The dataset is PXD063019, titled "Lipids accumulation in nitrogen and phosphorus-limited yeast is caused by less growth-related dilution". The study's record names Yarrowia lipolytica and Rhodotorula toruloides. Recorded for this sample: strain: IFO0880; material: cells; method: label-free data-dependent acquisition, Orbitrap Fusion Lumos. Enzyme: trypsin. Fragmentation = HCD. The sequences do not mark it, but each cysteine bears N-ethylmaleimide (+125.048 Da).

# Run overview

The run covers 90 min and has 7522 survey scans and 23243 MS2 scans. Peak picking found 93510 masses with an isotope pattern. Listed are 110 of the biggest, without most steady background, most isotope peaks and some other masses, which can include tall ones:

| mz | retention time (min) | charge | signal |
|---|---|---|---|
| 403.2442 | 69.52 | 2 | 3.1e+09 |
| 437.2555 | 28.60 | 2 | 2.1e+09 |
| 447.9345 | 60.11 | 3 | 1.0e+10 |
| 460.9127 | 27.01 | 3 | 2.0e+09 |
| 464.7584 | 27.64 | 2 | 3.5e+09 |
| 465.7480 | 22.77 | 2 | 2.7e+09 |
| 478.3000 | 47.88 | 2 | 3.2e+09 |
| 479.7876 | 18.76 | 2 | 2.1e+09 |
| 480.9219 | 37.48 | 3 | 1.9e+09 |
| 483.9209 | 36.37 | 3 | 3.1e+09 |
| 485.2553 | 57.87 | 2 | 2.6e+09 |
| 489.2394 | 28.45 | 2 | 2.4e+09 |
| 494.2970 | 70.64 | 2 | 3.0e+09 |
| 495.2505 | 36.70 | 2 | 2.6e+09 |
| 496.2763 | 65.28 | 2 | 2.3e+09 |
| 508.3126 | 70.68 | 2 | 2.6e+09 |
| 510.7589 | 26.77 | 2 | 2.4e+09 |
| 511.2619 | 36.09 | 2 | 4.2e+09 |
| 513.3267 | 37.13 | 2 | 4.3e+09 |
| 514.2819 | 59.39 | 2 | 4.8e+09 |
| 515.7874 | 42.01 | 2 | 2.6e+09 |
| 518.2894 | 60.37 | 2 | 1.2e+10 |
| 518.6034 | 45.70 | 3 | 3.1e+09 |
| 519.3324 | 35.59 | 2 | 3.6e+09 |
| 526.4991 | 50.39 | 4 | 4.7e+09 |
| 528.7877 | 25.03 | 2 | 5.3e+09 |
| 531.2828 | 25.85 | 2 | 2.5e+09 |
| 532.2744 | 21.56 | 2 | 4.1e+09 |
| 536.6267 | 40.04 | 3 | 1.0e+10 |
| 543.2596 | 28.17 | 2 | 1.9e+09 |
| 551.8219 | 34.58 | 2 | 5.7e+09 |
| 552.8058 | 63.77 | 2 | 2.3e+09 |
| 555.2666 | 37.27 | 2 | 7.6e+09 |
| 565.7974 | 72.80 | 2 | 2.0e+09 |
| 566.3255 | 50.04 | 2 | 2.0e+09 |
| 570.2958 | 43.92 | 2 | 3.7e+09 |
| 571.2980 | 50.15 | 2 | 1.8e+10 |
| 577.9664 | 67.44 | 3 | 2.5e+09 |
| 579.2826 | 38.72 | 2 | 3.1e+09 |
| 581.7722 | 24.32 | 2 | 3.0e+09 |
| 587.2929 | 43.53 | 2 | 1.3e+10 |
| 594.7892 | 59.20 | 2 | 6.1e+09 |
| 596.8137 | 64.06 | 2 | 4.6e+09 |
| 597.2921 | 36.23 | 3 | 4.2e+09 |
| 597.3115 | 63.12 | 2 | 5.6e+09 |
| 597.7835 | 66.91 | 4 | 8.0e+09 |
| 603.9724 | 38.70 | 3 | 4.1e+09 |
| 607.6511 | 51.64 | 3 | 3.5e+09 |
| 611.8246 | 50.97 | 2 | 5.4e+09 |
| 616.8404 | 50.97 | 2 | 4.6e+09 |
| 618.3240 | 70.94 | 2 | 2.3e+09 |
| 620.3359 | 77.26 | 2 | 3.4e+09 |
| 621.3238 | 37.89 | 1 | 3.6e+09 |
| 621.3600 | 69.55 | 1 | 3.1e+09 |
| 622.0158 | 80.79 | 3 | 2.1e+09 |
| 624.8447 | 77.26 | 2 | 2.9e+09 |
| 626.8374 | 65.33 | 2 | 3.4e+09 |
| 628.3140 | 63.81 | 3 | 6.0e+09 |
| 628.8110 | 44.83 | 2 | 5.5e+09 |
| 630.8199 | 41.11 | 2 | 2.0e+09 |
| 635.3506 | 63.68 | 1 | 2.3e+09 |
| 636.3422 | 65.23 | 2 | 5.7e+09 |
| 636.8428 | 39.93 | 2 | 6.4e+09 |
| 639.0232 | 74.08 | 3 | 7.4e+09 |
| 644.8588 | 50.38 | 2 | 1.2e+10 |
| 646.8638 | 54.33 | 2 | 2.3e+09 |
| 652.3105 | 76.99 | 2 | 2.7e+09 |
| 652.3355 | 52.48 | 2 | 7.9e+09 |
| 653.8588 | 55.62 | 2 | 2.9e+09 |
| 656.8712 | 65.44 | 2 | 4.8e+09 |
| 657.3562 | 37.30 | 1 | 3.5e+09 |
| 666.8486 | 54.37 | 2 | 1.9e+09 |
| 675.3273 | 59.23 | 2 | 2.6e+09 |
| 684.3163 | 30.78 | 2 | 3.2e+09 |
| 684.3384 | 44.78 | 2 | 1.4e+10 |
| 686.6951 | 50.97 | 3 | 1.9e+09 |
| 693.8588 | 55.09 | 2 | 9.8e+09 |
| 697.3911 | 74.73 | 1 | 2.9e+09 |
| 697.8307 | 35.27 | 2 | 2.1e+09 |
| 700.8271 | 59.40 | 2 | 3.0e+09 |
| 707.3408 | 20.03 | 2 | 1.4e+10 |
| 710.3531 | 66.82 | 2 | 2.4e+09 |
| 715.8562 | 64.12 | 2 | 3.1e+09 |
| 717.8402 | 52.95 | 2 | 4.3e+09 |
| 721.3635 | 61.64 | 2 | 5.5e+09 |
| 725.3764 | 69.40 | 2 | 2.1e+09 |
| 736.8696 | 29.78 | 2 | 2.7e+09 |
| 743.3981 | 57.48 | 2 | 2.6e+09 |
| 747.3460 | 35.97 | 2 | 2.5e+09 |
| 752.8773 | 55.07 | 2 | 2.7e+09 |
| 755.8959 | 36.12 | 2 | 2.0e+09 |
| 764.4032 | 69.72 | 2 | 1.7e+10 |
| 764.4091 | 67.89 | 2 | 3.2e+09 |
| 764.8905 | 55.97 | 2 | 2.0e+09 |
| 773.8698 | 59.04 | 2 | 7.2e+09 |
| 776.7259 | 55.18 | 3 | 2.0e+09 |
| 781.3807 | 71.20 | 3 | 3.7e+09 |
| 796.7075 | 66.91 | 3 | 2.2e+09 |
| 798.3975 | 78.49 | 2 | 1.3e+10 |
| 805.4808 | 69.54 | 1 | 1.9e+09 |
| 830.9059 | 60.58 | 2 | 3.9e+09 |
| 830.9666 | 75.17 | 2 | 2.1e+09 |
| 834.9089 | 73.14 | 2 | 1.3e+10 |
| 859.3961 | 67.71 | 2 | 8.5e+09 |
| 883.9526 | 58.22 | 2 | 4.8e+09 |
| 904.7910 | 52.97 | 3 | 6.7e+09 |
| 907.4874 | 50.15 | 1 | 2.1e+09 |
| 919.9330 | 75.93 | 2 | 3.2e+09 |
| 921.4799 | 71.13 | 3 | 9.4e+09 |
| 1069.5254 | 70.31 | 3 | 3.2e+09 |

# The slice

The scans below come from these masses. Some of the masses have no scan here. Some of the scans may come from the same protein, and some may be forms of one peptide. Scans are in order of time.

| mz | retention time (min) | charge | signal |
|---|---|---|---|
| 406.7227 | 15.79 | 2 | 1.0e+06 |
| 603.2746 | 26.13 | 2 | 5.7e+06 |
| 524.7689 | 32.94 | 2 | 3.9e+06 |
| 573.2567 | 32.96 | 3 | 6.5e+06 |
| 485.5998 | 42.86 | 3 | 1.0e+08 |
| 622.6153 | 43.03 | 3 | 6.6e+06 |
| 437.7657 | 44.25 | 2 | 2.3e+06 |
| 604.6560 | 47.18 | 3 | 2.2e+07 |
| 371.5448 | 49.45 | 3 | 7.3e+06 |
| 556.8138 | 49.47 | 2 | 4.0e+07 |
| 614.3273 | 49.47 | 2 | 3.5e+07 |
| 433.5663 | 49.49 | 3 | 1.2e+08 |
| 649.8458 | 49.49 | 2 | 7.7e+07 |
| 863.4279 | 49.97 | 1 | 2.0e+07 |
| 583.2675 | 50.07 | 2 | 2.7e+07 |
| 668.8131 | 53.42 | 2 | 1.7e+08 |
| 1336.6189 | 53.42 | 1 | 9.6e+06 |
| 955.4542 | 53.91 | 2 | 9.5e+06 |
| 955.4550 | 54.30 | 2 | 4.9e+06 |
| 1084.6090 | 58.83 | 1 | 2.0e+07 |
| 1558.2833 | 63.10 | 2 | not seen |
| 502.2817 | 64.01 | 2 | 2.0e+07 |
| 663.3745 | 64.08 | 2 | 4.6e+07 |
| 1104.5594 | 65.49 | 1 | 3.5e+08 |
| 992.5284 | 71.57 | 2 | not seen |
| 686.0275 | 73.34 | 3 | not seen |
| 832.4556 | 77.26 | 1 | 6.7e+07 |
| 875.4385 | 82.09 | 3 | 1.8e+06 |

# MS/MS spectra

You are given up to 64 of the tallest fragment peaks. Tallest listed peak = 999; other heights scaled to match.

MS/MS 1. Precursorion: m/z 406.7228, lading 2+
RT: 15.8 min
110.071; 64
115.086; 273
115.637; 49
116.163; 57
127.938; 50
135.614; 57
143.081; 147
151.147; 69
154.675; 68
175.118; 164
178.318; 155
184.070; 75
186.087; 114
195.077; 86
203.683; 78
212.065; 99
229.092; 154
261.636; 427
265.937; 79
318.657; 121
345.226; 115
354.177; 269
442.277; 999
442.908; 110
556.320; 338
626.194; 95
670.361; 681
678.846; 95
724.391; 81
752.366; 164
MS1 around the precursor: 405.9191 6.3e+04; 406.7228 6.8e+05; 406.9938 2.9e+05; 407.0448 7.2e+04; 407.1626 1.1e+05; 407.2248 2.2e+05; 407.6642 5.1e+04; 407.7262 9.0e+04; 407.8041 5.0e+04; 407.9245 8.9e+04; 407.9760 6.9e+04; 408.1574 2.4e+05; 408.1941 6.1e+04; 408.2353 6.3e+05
Peak identities: 115.09 -> a2; 143.08 -> b2; 175.12 -> y1; 186.09 -> int AN; 229.09 -> int NN; 345.23 -> y3; 442.28 -> y4; 556.32 -> y5; 670.36 -> y6
Likeliest peptide: AANNPGLR
Probability correct: 90%

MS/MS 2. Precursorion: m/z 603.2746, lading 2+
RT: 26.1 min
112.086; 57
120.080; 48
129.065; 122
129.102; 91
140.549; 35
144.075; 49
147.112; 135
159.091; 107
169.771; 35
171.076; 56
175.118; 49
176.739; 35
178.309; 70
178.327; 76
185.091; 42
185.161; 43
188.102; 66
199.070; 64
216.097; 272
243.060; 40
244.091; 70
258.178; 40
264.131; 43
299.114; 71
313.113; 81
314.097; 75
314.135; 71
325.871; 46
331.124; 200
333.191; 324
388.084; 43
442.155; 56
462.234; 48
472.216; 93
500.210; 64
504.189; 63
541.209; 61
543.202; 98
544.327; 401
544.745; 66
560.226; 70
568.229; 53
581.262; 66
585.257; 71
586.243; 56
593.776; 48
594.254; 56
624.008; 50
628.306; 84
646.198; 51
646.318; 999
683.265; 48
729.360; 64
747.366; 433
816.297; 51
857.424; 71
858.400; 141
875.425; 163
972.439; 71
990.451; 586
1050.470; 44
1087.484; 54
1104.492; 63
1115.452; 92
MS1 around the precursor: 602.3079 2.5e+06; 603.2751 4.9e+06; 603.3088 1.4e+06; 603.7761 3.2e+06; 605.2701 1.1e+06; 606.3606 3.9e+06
Peak identities: 129.10 -> y1-H2O; 147.11 -> y1; 159.09 -> Imm-W; 185.09 -> int PS; 188.10 -> a2; 199.07 -> b2-NH3; 216.10 -> b2; 244.09 -> int DQ; 313.11 -> b3-H2O; 314.10 -> b3-NH3; 314.14 -> int PSE; 331.12 -> b3; 333.19 -> y2; 442.16 -> b4-NH3; 462.23 -> y3; 500.21 -> int PSEW; 543.20 -> b5-NH3; 560.23 -> b5; 628.31 -> y5-H2O; 646.32 -> y5; 729.36 -> y6-H2O; 747.37 -> y6; 858.40 -> y7-NH3; 875.43 -> y7; 972.44 -> y8-H2O; 990.45 -> y8; 1104.49 -> y9
Likeliest peptide: TNDQTPSEWK
Probability correct: 99%

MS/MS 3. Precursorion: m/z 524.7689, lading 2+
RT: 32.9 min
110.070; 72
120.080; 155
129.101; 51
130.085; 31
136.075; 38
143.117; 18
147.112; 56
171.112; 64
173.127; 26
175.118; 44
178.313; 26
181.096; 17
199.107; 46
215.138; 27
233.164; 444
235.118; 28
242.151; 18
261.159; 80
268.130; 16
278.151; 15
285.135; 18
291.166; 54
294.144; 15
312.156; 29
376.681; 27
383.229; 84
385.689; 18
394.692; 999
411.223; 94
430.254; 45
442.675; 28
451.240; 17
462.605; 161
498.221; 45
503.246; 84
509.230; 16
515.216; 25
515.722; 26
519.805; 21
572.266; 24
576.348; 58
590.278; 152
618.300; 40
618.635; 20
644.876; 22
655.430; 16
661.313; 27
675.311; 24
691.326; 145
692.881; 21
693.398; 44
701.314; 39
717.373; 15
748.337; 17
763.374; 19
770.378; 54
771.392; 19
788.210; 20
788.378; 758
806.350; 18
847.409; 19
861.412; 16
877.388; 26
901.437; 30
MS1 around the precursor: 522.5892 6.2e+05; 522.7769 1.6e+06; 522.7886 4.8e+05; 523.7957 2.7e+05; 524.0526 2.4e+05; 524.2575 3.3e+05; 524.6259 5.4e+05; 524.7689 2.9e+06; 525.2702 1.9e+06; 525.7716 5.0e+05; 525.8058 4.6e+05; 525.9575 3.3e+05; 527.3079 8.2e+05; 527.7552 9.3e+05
Peak identities: 120.08 -> Imm-F; 129.10 -> y1-H2O; 130.09 -> y1-NH3; 147.11 -> y1; 181.10 -> int PT-H2O; 199.11 -> int PT; 233.16 -> a2; 261.16 -> b2; 291.17 -> y3; 385.69 -> y8-H2O++; 394.69 -> y8++; 451.24 -> y9++; 498.22 -> int PTSPD; 503.25 -> y5; 572.27 -> y6-H2O; 590.28 -> y6; 691.33 -> y7; 788.38 -> y8
Likeliest peptide: FIPTSPDGSK
Probability correct: 99%
Likely interfering peptide: VAAMYSYSR/2 at m/z 524.25, with 171.11 -> b2; 175.12 -> y1; 242.15 -> b3; 675.31 -> y5; 806.35 -> y6; 877.39 -> y7

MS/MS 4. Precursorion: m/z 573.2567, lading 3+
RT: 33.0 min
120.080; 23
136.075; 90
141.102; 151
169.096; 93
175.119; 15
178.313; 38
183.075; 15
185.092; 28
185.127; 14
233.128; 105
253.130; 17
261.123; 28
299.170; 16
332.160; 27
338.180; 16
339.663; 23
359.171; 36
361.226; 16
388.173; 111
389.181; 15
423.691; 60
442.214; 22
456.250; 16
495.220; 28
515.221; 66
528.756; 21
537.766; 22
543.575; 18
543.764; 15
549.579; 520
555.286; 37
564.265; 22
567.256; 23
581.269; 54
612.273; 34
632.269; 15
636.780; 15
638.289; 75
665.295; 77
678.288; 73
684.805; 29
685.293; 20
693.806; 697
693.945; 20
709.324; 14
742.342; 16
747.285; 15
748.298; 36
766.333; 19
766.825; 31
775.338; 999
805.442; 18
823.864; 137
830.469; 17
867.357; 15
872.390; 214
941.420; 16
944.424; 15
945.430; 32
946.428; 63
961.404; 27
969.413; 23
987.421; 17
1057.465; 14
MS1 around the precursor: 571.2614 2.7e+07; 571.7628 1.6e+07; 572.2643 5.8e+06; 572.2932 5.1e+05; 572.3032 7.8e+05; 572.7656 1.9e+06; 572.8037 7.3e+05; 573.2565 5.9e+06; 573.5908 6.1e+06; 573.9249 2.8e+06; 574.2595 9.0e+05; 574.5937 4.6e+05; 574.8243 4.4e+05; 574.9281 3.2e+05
Peak identities: 120.08 -> Imm-F; 136.08 -> Imm-Y; 141.10 -> a2; 169.10 -> b2; 233.13 -> int PY-CO; 261.12 -> int PY; 332.16 -> b3; 338.18 -> y2; 389.18 -> b4; 423.69 -> b8++; 549.58 -> y15+++; 567.26 -> p-H2O+++; 581.27 -> y5; 636.78 -> y11++; 638.29 -> y6; 665.30 -> y12++; 684.81 -> y13-H2O++; 685.29 -> y13-NH3++; 693.81 -> y13++; 766.33 -> y14-H2O++; 766.83 -> y14-NH3++; 775.34 -> y14++; 823.86 -> y15++; 872.39 -> y8; 969.41 -> y9-H2O; 987.42 -> y9
Likeliest peptide: APYGGERDSFGGGERY
Probability correct: 99%

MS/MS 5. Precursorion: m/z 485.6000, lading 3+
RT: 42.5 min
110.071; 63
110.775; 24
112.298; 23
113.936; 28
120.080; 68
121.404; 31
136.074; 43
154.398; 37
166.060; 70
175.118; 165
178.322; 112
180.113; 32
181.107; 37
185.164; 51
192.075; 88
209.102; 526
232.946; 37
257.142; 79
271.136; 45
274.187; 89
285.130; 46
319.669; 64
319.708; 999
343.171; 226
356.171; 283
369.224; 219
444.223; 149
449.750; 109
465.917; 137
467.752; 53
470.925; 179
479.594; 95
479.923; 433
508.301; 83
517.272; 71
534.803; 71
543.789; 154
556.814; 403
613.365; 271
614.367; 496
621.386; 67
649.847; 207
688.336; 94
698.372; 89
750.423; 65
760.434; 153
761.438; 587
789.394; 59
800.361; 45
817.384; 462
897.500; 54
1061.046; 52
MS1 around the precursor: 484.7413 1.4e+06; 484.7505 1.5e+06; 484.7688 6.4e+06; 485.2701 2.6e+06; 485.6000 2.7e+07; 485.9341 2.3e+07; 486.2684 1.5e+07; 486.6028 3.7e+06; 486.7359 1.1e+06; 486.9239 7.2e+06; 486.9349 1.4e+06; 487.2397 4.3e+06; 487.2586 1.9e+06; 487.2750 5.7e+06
Peak identities: 120.08 -> Imm-F; 175.12 -> y1; 271.14 -> b5++; 319.71 -> y5++; 343.17 -> b3; 369.22 -> y3; 444.22 -> b4; 479.59 -> p-H2O+++; 479.92 -> p-NH3+++; 508.30 -> y4-NH3; 543.79 -> b9++; 556.81 -> y9++; 621.39 -> y5-NH3; 649.85 -> y11++; 688.34 -> b6; 750.42 -> y6-NH3; 800.36 -> b7-NH3; 817.38 -> b7; 897.50 -> y7-NH3
Likeliest peptide: RADTPFEIRPPR
Probability correct: 99%

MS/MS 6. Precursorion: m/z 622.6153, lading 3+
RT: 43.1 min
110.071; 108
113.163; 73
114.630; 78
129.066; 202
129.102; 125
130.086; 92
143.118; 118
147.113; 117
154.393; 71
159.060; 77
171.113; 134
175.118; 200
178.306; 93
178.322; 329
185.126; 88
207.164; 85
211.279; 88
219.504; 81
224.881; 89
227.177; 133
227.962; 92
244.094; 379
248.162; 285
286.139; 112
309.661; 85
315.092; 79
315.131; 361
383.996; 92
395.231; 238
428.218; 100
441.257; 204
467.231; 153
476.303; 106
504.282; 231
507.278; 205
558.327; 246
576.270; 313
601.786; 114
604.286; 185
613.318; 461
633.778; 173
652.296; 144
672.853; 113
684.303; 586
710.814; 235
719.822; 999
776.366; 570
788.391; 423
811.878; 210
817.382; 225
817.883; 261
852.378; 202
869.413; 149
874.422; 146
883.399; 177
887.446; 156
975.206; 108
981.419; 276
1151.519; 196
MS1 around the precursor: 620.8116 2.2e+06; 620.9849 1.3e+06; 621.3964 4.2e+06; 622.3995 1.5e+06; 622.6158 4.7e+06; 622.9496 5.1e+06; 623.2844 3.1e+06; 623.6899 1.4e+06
Peak identities: 110.07 -> Imm-H; 129.07 -> b2; 143.12 -> int GL-CO; 171.11 -> int GL; 175.12 -> y1; 244.09 -> b3; 286.14 -> int DGL; 315.13 -> b4; 428.22 -> b5; 467.23 -> y3; 576.27 -> y9++; 604.29 -> y4; 633.78 -> y10++; 684.30 -> y11++; 710.81 -> y12-H2O++; 719.82 -> y12++; 776.37 -> y13++; 811.88 -> y14++; 852.38 -> y6; 869.41 -> y15++; 981.42 -> y7; 1151.52 -> y9
Likeliest peptide: GADALATDGLETM[Oxidation]HYER
Probability correct: 99%

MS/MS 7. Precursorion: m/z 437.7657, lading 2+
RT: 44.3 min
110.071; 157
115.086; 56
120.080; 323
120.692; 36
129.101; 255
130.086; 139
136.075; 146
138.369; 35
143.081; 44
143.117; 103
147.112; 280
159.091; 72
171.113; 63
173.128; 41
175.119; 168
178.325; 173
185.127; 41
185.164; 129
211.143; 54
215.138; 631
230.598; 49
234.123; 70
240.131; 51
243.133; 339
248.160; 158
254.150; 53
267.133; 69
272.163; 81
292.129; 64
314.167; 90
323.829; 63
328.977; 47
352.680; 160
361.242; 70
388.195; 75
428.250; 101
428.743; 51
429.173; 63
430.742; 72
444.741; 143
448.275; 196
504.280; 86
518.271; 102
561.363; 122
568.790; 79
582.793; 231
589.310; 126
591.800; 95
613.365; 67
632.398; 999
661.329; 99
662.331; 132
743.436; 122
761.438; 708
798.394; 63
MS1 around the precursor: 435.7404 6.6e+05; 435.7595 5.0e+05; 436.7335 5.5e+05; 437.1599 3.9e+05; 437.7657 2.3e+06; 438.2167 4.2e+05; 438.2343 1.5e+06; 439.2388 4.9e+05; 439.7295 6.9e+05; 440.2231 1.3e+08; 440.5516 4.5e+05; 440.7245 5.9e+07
Peak identities: 129.10 -> y1-H2O; 130.09 -> y1-NH3; 147.11 -> y1; 185.13 -> int AL; 215.14 -> a2; 243.13 -> b2; 248.16 -> y2; 314.17 -> b3; 361.24 -> y3; 448.28 -> y4; 561.36 -> y5; 632.40 -> y6; 743.44 -> y7-H2O; 761.44 -> y7
Likeliest peptide: IEALSITK
Probability correct: 99%

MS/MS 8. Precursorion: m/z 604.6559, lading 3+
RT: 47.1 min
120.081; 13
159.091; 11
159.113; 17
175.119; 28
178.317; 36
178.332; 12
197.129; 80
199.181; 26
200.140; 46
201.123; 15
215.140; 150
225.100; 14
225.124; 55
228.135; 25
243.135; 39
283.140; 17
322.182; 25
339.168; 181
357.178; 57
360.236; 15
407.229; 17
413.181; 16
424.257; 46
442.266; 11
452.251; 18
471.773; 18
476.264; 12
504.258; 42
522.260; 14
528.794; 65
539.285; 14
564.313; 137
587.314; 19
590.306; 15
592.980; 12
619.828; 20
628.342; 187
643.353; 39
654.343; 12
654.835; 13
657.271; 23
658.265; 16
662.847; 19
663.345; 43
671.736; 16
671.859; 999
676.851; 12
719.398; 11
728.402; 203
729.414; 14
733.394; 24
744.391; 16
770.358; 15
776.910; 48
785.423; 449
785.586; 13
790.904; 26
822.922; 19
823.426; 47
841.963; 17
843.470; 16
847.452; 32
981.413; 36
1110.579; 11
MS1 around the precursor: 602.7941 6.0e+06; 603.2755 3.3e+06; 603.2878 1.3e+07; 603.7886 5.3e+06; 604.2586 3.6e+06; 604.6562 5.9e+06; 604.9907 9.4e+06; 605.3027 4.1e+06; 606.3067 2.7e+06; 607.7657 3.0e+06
Peak identities: 175.12 -> y1; 197.13 -> int PV; 200.14 -> int LN-CO; 201.12 -> int IS; 215.14 -> a2; 225.12 -> b2-H2O; 228.14 -> int LN; 243.14 -> b2; 339.17 -> b3-H2O; 357.18 -> b3; 452.25 -> b4-H2O; 471.77 -> y8++; 476.26 -> y4; 528.79 -> y9++; 539.29 -> b5-H2O; 564.31 -> y10++; 590.31 -> y5; 619.83 -> y11-NH3++; 628.34 -> y11++; 662.85 -> y12-H2O++; 663.35 -> y12-NH3++; 671.86 -> y12++; 719.40 -> y13-H2O++; 728.40 -> y13++; 776.91 -> y14-NH3++; 785.42 -> y14++; 841.96 -> y15++; 1110.58 -> y10-NH3
Likeliest peptide: ELNISQANRPVNMVAR
Probability correct: 99%

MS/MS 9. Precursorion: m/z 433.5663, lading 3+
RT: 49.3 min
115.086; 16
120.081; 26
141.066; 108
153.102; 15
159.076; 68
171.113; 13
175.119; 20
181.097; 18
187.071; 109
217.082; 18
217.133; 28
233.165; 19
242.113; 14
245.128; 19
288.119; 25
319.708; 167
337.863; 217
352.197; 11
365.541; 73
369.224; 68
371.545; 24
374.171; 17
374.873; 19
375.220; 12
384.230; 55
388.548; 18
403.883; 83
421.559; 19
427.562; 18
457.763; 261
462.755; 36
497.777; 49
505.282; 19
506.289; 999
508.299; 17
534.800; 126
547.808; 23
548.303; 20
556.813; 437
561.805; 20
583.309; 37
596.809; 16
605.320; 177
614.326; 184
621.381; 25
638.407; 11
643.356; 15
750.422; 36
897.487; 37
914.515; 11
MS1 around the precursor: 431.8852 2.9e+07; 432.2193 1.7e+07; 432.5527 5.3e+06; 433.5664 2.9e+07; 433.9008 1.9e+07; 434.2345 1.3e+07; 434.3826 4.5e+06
Compared with scan 5, the neutral mass is about 156.10 Da lighter. Shared peaks include that scan's y1, y3, y5++ and y9++. Shifted by that mass: that scan's b3 to 187.07 (b2 here), b4 to 288.12 (b3 here).
Peak identities: 120.08 -> Imm-F; 159.08 -> a2; 175.12 -> y1; 187.07 -> b2; 217.08 -> int DT; 217.13 -> int PF-CO; 245.13 -> int PF; 288.12 -> b3; 319.71 -> y5++; 337.86 -> y8+++; 352.20 -> y3-NH3; 369.22 -> y3; 371.55 -> y9+++; 374.17 -> int PFE; 375.22 -> y6-H2O++; 384.23 -> y6++; 427.56 -> p-H2O+++; 457.76 -> y7++; 497.78 -> y8-NH3++; 506.29 -> y8++; 508.30 -> y4-NH3; 547.81 -> y9-H2O++; 548.30 -> y9-NH3++; 556.81 -> y9++; 605.32 -> y10-H2O++; 614.33 -> y10++; 621.38 -> y5-NH3; 638.41 -> y5; 643.36 -> int PFEIR; 750.42 -> y6-NH3; 897.49 -> y7-NH3; 914.52 -> y7
Likeliest peptide: ADTPFEIRPPR
Probability correct: 99%

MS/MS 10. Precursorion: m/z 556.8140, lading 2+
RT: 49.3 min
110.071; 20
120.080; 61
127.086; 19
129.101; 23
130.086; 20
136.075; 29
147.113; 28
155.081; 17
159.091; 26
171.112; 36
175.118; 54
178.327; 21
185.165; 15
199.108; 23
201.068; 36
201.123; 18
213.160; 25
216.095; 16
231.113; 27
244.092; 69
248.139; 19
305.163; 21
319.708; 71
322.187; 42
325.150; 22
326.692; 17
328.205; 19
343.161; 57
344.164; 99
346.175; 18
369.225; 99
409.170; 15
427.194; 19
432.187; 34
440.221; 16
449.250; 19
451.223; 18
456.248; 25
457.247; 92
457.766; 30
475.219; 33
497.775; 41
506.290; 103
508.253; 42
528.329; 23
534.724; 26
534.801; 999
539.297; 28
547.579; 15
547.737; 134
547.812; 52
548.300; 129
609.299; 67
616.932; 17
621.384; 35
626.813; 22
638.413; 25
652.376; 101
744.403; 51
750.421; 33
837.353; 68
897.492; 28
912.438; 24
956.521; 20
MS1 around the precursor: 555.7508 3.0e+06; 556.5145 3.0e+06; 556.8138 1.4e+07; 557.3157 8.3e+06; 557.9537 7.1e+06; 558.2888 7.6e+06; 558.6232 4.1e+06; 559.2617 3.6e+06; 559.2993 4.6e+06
Compared with scan 9, this peptide measures about 186.06 Da lighter. The two peak together, so the shorter may have broken off the longer in the ion source. Recurring here: that scan's y1, y3, y5, y5++, y7++ and y8++.
Peak identities: 120.08 -> Imm-F; 171.11 -> a2; 175.12 -> y1; 199.11 -> b2; 319.71 -> y5++; 346.18 -> b3; 369.23 -> y3; 449.25 -> y7-NH3++; 457.77 -> y7++; 475.22 -> b4; 497.78 -> y8-NH3++; 506.29 -> y8++; 547.81 -> p-H2O++; 548.30 -> p-NH3++; 621.38 -> y5-NH3; 638.41 -> y5; 744.40 -> b6; 750.42 -> y6-NH3; 897.49 -> y7-NH3
Likeliest peptide: TPFEIRPPR
Probability correct: 99%

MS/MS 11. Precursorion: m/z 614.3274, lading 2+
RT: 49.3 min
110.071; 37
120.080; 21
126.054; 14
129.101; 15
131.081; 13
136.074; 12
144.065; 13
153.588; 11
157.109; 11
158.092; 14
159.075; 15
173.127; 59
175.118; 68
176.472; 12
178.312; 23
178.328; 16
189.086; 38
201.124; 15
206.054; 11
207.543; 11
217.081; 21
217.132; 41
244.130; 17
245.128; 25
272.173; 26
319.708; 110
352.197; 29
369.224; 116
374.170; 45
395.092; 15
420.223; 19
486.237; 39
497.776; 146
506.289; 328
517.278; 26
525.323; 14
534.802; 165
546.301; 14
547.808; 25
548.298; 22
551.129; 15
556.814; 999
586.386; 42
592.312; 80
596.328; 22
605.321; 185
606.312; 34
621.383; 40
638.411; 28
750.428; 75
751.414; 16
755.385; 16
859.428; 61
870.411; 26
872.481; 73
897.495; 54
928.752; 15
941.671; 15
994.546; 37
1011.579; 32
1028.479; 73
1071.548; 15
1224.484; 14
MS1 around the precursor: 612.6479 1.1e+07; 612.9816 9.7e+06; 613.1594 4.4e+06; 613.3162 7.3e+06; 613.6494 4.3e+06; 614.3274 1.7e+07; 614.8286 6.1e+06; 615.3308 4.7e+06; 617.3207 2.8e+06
Relative to scan 9, the neutral mass is about 71.04 Da lighter. The two peak together, so the shorter may have broken off the longer in the ion source. Recurring here: that scan's y1, y3, y5, y5++, y8++ and y9++. Moved by the same mass: scan 9's b3 to 217.08 (b2 here).
Peak identities: 120.08 -> Imm-F; 157.11 -> y1-H2O; 158.09 -> y1-NH3; 175.12 -> y1; 189.09 -> a2; 217.08 -> b2; 217.13 -> int PF-CO; 245.13 -> int PF; 272.17 -> y2; 319.71 -> y5++; 352.20 -> y3-NH3; 369.22 -> y3; 374.17 -> int PFE; 497.78 -> y8-NH3++; 506.29 -> y8++; 525.32 -> y4; 546.30 -> int FEIR; 547.81 -> y9-H2O++; 548.30 -> y9-NH3++; 556.81 -> y9++; 605.32 -> p-H2O++; 621.38 -> y5-NH3; 638.41 -> y5; 750.43 -> y6-NH3; 859.43 -> b7; 897.50 -> y7-NH3; 994.55 -> y8-NH3; 1011.58 -> y8
Likeliest peptide: DTPFEIRPPR
Probability correct: 99%

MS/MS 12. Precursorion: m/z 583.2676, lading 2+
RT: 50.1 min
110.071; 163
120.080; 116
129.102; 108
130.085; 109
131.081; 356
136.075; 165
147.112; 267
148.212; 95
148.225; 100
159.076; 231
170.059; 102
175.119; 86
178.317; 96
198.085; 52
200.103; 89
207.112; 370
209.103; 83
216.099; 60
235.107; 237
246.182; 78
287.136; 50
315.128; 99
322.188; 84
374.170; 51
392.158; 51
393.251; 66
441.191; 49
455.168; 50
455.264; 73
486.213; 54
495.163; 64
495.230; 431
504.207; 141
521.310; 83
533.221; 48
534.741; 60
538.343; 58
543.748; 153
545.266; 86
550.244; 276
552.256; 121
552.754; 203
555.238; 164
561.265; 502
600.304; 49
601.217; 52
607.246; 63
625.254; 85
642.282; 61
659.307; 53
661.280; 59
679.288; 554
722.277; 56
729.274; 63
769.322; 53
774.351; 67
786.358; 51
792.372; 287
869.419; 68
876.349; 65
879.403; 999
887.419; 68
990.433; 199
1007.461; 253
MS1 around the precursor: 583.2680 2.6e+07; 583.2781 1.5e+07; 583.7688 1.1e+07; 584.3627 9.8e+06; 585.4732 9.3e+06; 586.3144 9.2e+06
Peak identities: 120.08 -> Imm-F; 131.08 -> a2; 159.08 -> b2; 175.12 -> y1; 200.10 -> int AQ; 216.10 -> int QS; 287.14 -> b3; 322.19 -> y2; 374.17 -> b4; 495.23 -> y7-H2O++; 533.22 -> y3-NH3; 550.24 -> y3; 661.28 -> y4-H2O; 679.29 -> y4; 792.37 -> y5; 879.40 -> y6; 990.43 -> y7-NH3; 1007.46 -> y7
Likeliest peptide: SAQSLECFR
Probability correct: 99%

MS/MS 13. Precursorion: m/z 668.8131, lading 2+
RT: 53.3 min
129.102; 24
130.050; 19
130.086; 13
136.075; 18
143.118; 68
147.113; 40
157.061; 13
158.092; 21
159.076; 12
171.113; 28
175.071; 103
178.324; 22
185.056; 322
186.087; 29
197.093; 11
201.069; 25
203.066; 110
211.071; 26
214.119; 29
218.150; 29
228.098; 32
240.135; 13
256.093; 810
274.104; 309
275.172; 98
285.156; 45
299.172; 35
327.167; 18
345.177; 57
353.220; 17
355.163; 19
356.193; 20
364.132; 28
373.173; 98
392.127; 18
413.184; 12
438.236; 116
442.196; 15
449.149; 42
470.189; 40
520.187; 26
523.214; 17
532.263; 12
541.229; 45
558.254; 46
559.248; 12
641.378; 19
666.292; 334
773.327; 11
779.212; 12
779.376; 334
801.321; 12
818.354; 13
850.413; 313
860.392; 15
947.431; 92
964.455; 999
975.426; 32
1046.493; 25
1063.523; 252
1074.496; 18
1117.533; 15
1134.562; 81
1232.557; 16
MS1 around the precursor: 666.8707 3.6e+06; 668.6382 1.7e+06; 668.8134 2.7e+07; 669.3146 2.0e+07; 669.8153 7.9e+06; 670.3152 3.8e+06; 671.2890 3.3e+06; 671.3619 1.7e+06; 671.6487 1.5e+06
Peak identities: 129.10 -> y1-H2O; 130.09 -> y1-NH3; 136.08 -> Imm-Y; 143.12 -> int AV-CO; 147.11 -> y1; 158.09 -> int NA-CO; 159.08 -> int SA; 171.11 -> int AV; 175.07 -> a2; 185.06 -> b2-H2O; 186.09 -> int NA; 203.07 -> b2; 214.12 -> int VN; 218.15 -> y2; 256.09 -> b3-H2O; 274.10 -> b3; 275.17 -> y3; 285.16 -> int AVN; 299.17 -> int NAI; 345.18 -> a4; 355.16 -> b4-H2O; 356.19 -> int AVNA; 364.13 -> int CY-CO; 373.17 -> b4; 392.13 -> int CY; 413.18 -> int AIC; 438.24 -> y4; 449.15 -> int CYG; 470.19 -> b5-NH3; 520.19 -> int CYGA; 532.26 -> y9++; 541.23 -> b6-NH3; 558.25 -> b6; 666.29 -> y5; 779.38 -> y6; 850.41 -> y7; 947.43 -> y8-NH3; 964.46 -> y8; 1046.49 -> y9-NH3; 1063.52 -> y9; 1117.53 -> y10-NH3; 1134.56 -> y10
Likeliest peptide: DSAVNAICYGAK
Probability correct: 99%

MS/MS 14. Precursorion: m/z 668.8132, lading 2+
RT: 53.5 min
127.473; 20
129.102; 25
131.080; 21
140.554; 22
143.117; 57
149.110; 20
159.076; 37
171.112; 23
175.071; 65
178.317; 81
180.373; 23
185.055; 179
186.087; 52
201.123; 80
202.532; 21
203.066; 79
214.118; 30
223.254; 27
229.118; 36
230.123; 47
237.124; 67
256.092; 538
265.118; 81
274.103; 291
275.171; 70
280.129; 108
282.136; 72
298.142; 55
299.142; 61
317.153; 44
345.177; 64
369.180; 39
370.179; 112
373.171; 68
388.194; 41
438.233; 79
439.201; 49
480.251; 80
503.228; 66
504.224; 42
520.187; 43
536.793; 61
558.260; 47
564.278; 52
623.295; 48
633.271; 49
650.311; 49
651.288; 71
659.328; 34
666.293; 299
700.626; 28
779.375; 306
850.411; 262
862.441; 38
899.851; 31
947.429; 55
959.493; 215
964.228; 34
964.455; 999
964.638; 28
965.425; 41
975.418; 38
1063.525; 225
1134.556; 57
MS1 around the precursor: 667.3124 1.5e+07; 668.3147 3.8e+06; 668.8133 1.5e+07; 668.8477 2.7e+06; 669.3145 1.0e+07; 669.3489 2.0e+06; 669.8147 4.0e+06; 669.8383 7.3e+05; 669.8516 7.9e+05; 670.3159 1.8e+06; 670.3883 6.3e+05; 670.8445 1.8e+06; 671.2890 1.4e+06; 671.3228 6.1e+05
Same precursor as scan 13 and at about the same time. The peaks in common include that scan's y3, y4, y5, y6, y7, y8, y9 and y10.
Peak identities: 129.10 -> y1-H2O; 131.08 -> int SA-CO; 143.12 -> int AV-CO; 159.08 -> int SA; 171.11 -> int AV; 175.07 -> a2; 185.06 -> b2-H2O; 186.09 -> int NA; 201.12 -> y2-NH3; 203.07 -> b2; 214.12 -> int VN; 256.09 -> b3-H2O; 274.10 -> b3; 275.17 -> y3; 345.18 -> a4; 373.17 -> b4; 438.23 -> y4; 520.19 -> int CYGA; 666.29 -> y5; 779.38 -> y6; 850.41 -> y7; 947.43 -> y8-NH3; 964.46 -> y8; 1063.53 -> y9; 1134.56 -> y10
Likeliest peptide: DSAVNAICYGAK
Probability correct: 99%

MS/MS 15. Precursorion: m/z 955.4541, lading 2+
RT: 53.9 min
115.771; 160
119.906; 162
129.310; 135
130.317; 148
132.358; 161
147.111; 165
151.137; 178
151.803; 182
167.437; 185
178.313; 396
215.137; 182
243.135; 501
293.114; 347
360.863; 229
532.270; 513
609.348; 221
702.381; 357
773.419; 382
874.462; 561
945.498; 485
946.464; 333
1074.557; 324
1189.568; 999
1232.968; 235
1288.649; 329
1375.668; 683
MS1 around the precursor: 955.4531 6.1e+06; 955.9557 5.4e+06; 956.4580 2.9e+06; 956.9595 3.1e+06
Peak identities: 147.11 -> y1; 215.14 -> a2; 243.14 -> b2; 293.11 -> int EY; 532.27 -> y5; 702.38 -> y7; 773.42 -> y8; 874.46 -> y9; 945.50 -> y10; 946.46 -> p-H2O++; 1074.56 -> y11; 1189.57 -> y12; 1288.65 -> y13; 1375.67 -> y14
Likeliest peptide: IEYESVDEATAAVEAGQK
Probability correct: 99%

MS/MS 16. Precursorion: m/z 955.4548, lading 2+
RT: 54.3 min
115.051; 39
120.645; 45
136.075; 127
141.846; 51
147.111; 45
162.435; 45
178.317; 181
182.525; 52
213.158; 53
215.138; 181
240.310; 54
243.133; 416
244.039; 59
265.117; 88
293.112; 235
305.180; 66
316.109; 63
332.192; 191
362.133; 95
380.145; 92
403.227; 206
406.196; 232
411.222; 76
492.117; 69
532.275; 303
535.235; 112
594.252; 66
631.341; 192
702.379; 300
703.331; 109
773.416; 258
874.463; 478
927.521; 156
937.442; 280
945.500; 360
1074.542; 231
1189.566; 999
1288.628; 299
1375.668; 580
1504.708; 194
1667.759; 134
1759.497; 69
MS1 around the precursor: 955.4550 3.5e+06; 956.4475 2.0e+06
Same precursor as scan 15 and at about the same time. The peaks in common include scan 15's y7, y8, y9, y10, y11, y12, y13 and y14.
Peak identities: 136.08 -> Imm-Y; 147.11 -> y1; 215.14 -> a2; 243.13 -> b2; 265.12 -> int EY-CO; 293.11 -> int EY; 332.19 -> y3; 362.13 -> int YES-H2O; 380.15 -> int YES; 403.23 -> y4; 406.20 -> b3; 532.28 -> y5; 535.24 -> b4; 631.34 -> y6; 702.38 -> y7; 703.33 -> b6-H2O; 773.42 -> y8; 874.46 -> y9; 945.50 -> y10; 1074.54 -> y11; 1189.57 -> y12; 1288.63 -> y13; 1375.67 -> y14; 1504.71 -> y15; 1667.76 -> y16
Likeliest peptide: IEYESVDEATAAVEAGQK
Probability correct: 99%

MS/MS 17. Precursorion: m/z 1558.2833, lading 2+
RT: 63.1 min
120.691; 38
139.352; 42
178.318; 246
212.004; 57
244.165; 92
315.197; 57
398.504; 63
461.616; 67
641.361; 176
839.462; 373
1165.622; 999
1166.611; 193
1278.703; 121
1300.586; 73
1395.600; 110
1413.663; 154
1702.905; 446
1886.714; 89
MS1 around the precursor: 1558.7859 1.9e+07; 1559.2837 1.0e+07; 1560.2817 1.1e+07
Peak identities: 244.17 -> y2; 315.20 -> y3; 641.36 -> y7; 839.46 -> y9; 1165.62 -> y12; 1278.70 -> y13; 1300.59 -> b12; 1413.66 -> b13; 1702.91 -> y17
Likeliest peptide: TTYVDYSVQGEGLPAQQIPTQPTPASAAPK
Probability correct: 90%

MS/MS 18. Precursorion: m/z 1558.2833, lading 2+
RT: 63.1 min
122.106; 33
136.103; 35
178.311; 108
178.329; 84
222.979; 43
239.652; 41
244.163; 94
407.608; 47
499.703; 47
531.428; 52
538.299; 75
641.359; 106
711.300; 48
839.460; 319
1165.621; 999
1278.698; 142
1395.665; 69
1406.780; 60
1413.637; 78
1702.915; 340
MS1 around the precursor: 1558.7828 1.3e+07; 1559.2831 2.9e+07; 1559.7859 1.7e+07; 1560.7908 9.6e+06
Same precursor as scan 17 and at about the same time. The peaks in common include that scan's b13, y2, y7, y9, y12, y13 and y17.
Peak identities: 244.16 -> y2; 538.30 -> int PAQQI; 641.36 -> y7; 839.46 -> y9; 1165.62 -> y12; 1278.70 -> y13; 1395.67 -> b13-H2O; 1406.78 -> y14; 1413.64 -> b13; 1702.92 -> y17
Likeliest peptide: TTYVDYSVQGEGLPAQQIPTQPTPASAAPK
Probability correct: 60%

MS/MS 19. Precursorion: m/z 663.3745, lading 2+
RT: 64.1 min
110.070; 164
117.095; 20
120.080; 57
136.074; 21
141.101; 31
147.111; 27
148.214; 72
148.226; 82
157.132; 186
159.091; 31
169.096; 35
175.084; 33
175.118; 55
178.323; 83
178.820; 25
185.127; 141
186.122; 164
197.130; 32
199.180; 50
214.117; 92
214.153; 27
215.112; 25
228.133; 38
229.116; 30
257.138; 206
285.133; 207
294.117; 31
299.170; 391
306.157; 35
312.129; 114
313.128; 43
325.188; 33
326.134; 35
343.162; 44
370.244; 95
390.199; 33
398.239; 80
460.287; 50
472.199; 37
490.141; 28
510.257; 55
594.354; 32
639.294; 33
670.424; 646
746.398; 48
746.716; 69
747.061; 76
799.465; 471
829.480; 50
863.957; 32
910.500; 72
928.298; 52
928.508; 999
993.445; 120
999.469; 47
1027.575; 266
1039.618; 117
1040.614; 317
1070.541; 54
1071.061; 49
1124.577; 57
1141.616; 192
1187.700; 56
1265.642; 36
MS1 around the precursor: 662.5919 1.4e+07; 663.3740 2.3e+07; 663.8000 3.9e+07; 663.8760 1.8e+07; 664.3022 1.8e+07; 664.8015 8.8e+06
Peak identities: 157.13 -> a2; 175.12 -> y1; 185.13 -> b2; 186.12 -> int NV-CO; 214.12 -> int NV; 228.13 -> int LN; 229.12 -> int VE; 299.17 -> b3; 343.16 -> int NVE; 370.24 -> a4; 398.24 -> b4; 460.29 -> y4; 510.26 -> b5-NH3; 639.29 -> b6-NH3; 670.42 -> y6; 799.47 -> y7; 910.50 -> y8-H2O; 928.51 -> y8; 1027.58 -> y9; 1141.62 -> y10
Likeliest peptide: ALNVEEPITALR
Probability correct: 99%

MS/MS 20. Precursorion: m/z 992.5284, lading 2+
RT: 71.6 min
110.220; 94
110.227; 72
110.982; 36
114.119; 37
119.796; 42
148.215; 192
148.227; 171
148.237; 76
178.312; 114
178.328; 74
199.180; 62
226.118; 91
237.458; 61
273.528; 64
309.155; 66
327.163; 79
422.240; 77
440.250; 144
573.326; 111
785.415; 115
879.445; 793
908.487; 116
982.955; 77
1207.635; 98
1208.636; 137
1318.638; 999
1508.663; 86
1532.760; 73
Peak identities: -
Likeliest peptide: no reliable match

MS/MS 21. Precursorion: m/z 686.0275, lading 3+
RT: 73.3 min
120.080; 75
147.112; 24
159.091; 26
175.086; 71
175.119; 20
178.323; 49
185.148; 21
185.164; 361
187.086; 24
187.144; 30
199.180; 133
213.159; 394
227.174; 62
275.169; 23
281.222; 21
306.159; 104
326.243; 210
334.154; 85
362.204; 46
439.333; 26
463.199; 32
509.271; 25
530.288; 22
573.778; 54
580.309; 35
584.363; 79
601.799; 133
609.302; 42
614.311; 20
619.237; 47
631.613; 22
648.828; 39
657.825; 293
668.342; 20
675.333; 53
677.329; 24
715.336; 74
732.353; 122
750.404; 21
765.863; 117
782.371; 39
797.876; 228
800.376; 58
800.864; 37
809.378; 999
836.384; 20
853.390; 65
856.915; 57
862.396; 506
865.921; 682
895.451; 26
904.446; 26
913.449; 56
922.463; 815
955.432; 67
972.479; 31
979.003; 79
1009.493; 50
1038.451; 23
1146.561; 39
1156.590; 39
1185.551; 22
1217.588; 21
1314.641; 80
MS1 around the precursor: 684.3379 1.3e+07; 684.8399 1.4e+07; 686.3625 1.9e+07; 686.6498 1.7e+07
Peak identities: 120.08 -> Imm-F; 147.11 -> y1; 185.16 -> a2; 199.18 -> int LL-CO; 213.16 -> b2; 227.17 -> int LL; 275.17 -> y2; 326.24 -> b3; 362.20 -> y3; 509.27 -> y4; 573.78 -> y10++; 580.31 -> y5; 609.30 -> y11++; 657.83 -> y12++; 677.33 -> y6-H2O; 715.34 -> y13++; 765.86 -> y14++; 782.37 -> y7; 800.38 -> y15-H2O++; 800.86 -> y15-NH3++; 809.38 -> y15++; 856.92 -> y16-H2O++; 865.92 -> y16++; 895.45 -> y8; 913.45 -> y17-H2O++; 922.46 -> y17++; 979.00 -> y18++; 1009.49 -> y9; 1146.56 -> y10; 1217.59 -> y11; 1314.64 -> y12
Likeliest peptide: VLLISTDPAHNLSDAFSQK
Probability correct: 99%

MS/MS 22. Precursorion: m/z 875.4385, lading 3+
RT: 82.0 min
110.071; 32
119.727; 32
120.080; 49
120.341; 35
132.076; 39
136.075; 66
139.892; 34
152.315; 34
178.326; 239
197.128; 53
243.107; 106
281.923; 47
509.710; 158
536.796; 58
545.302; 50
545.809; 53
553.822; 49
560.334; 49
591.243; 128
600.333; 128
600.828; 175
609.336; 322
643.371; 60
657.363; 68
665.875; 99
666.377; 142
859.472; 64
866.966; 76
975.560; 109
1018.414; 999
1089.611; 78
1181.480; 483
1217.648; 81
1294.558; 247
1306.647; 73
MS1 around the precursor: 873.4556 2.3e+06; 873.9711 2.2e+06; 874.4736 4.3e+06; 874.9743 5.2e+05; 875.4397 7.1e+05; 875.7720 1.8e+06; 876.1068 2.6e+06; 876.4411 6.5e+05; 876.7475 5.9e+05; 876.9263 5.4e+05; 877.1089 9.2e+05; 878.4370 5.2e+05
Peak identities: 110.07 -> Imm-H; 136.08 -> Imm-Y; 243.11 -> int NQ; 509.71 -> y8++; 536.80 -> b10-NH3++; 545.30 -> b10++; 545.81 -> b10++ M+1; 591.24 -> y9++; 600.33 -> b11-H2O++; 600.83 -> b11-NH3++; 609.34 -> b11++; 657.36 -> b12-NH3++; 665.88 -> b12++; 666.38 -> b12++ M+1; 859.47 -> b8-NH3; 975.56 -> b9; 1018.41 -> y8; 1089.61 -> b10; 1181.48 -> y9; 1217.65 -> b11; 1294.56 -> y10
Likeliest peptide: QIDVHAIVVNQLLYPEENSSCK
Probability correct: 90%

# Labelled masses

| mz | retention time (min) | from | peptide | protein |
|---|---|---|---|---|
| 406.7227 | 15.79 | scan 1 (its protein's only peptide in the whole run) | AANNPGLR | Transcription elongation factor (A0A0K3CAK6) (rests on one peptide) |
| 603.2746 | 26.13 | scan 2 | TNDQTPSEWK | H/ACA ribonucleoprotein complex subunit CBF5 (A0A0K3CHP3) |
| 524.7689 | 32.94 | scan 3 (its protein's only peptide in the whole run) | FIPTSPDGSK | Ribonuclease T2-like (A0A061BDM0) (rests on one peptide) |
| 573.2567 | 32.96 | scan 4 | APYGGERDSFGGGERY | 28 kDa ribonucleo protein (A0A0K3CE30) |
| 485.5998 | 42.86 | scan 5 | RADTPFEIRPPR | 28 kDa ribonucleo protein (A0A0K3CE30) |
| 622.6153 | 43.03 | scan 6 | GADALATDGLETM[Oxidation]HYER | BY PROTMAP: gi|472585185|gb|EMS22751.1| BAR adaptor protein [Rhodosporidium toruloides NP11] gi|647400049|emb|CDR45154.1| RHTO0S10e05644g1_1 [Rhodosporidium toruloides] (A0A0K3CFP3) |
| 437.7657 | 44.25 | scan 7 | IEALSITK | BY PROTMAP: gi|472585185|gb|EMS22751.1| BAR adaptor protein [Rhodosporidium toruloides NP11] gi|647400049|emb|CDR45154.1| RHTO0S10e05644g1_1 [Rhodosporidium toruloides] (A0A0K3CFP3) |
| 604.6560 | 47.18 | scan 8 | ELNISQANRPVNMVAR | 28 kDa ribonucleo protein (A0A0K3CE30) |
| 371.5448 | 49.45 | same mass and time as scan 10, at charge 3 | TPFEIRPPR | 28 kDa ribonucleo protein (A0A0K3CE30) |
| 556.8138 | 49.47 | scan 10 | TPFEIRPPR | 28 kDa ribonucleo protein (A0A0K3CE30) |
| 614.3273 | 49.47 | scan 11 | DTPFEIRPPR | 28 kDa ribonucleo protein (A0A0K3CE30) |
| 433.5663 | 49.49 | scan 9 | ADTPFEIRPPR | 28 kDa ribonucleo protein (A0A0K3CE30) |
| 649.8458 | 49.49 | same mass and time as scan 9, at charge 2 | ADTPFEIRPPR | 28 kDa ribonucleo protein (A0A0K3CE30) |
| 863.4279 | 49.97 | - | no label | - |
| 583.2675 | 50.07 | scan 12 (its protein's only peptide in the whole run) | SAQSLECFR | FGENESH: predicted gene_6.66 protein (A0A0K3CEE3) (rests on one peptide) |
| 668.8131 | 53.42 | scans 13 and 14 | DSAVNAICYGAK | H/ACA ribonucleoprotein complex subunit CBF5 (A0A0K3CHP3) |
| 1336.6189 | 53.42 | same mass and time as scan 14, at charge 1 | DSAVNAICYGAK | H/ACA ribonucleoprotein complex subunit CBF5 (A0A0K3CHP3) |
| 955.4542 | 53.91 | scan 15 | IEYESVDEATAAVEAGQK | 28 kDa ribonucleo protein (A0A0K3CE30) |
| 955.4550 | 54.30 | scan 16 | IEYESVDEATAAVEAGQK | 28 kDa ribonucleo protein (A0A0K3CE30) |
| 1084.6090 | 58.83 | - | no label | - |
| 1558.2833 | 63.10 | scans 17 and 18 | TTYVDYSVQGEGLPAQQIPTQPTPASAAPK | H/ACA ribonucleoprotein complex subunit CBF5 (A0A0K3CHP3) |
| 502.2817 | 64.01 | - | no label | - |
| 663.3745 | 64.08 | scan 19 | ALNVEEPITALR | 28 kDa ribonucleo protein (A0A0K3CE30) |
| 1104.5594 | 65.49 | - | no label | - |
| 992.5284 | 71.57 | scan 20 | no label | - |
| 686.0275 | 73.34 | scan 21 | VLLISTDPAHNLSDAFSQK | ATPase GET3 (A0A0K3CFQ0) |
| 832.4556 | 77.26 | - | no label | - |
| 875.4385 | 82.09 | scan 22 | QIDVHAIVVNQLLYPEENSSCK | ATPase GET3 (A0A0K3CFQ0) |

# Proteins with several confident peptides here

- Scans 2, 13, 14 and 17: 3 peptides of H/ACA ribonucleoprotein complex subunit CBF5 (FGENESH: predicted gene_7.403, A0A0K3CHP3). These scans cover residues 277-288 and 378-417 of its 490 residues. Scan 18 may belong here too.
- Scans 4, 5, 8, 9, 10, 11, 15, 16 and 19: 8 peptides of 28 kDa ribonucleo protein (FGENESH: predicted gene_5.186, A0A0K3CE30). These scans cover residues 95-106, 145-160, 170-181, 232-249 and 301-316 of its 316 residues.
- Scans 6 and 7: 2 peptides of BY PROTMAP: gi|472585185|gb|EMS22751.1| BAR adaptor protein [Rhodosporidium toruloides NP11] gi|647400049|emb|CDR45154.1| RHTO0S10e05644g1_1 [Rhodosporidium toruloides] (FGENESH: predicted gene_6.170, A0A0K3CFP3). These scans cover residues 243-259 and 267-274 of its 416 residues.
- Scans 21 and 22: 2 peptides of ATPase GET3 (FGENESH: predicted gene_6.118, A0A0K3CFQ0). These scans cover residues 59-77 and 254-275 of its 337 residues.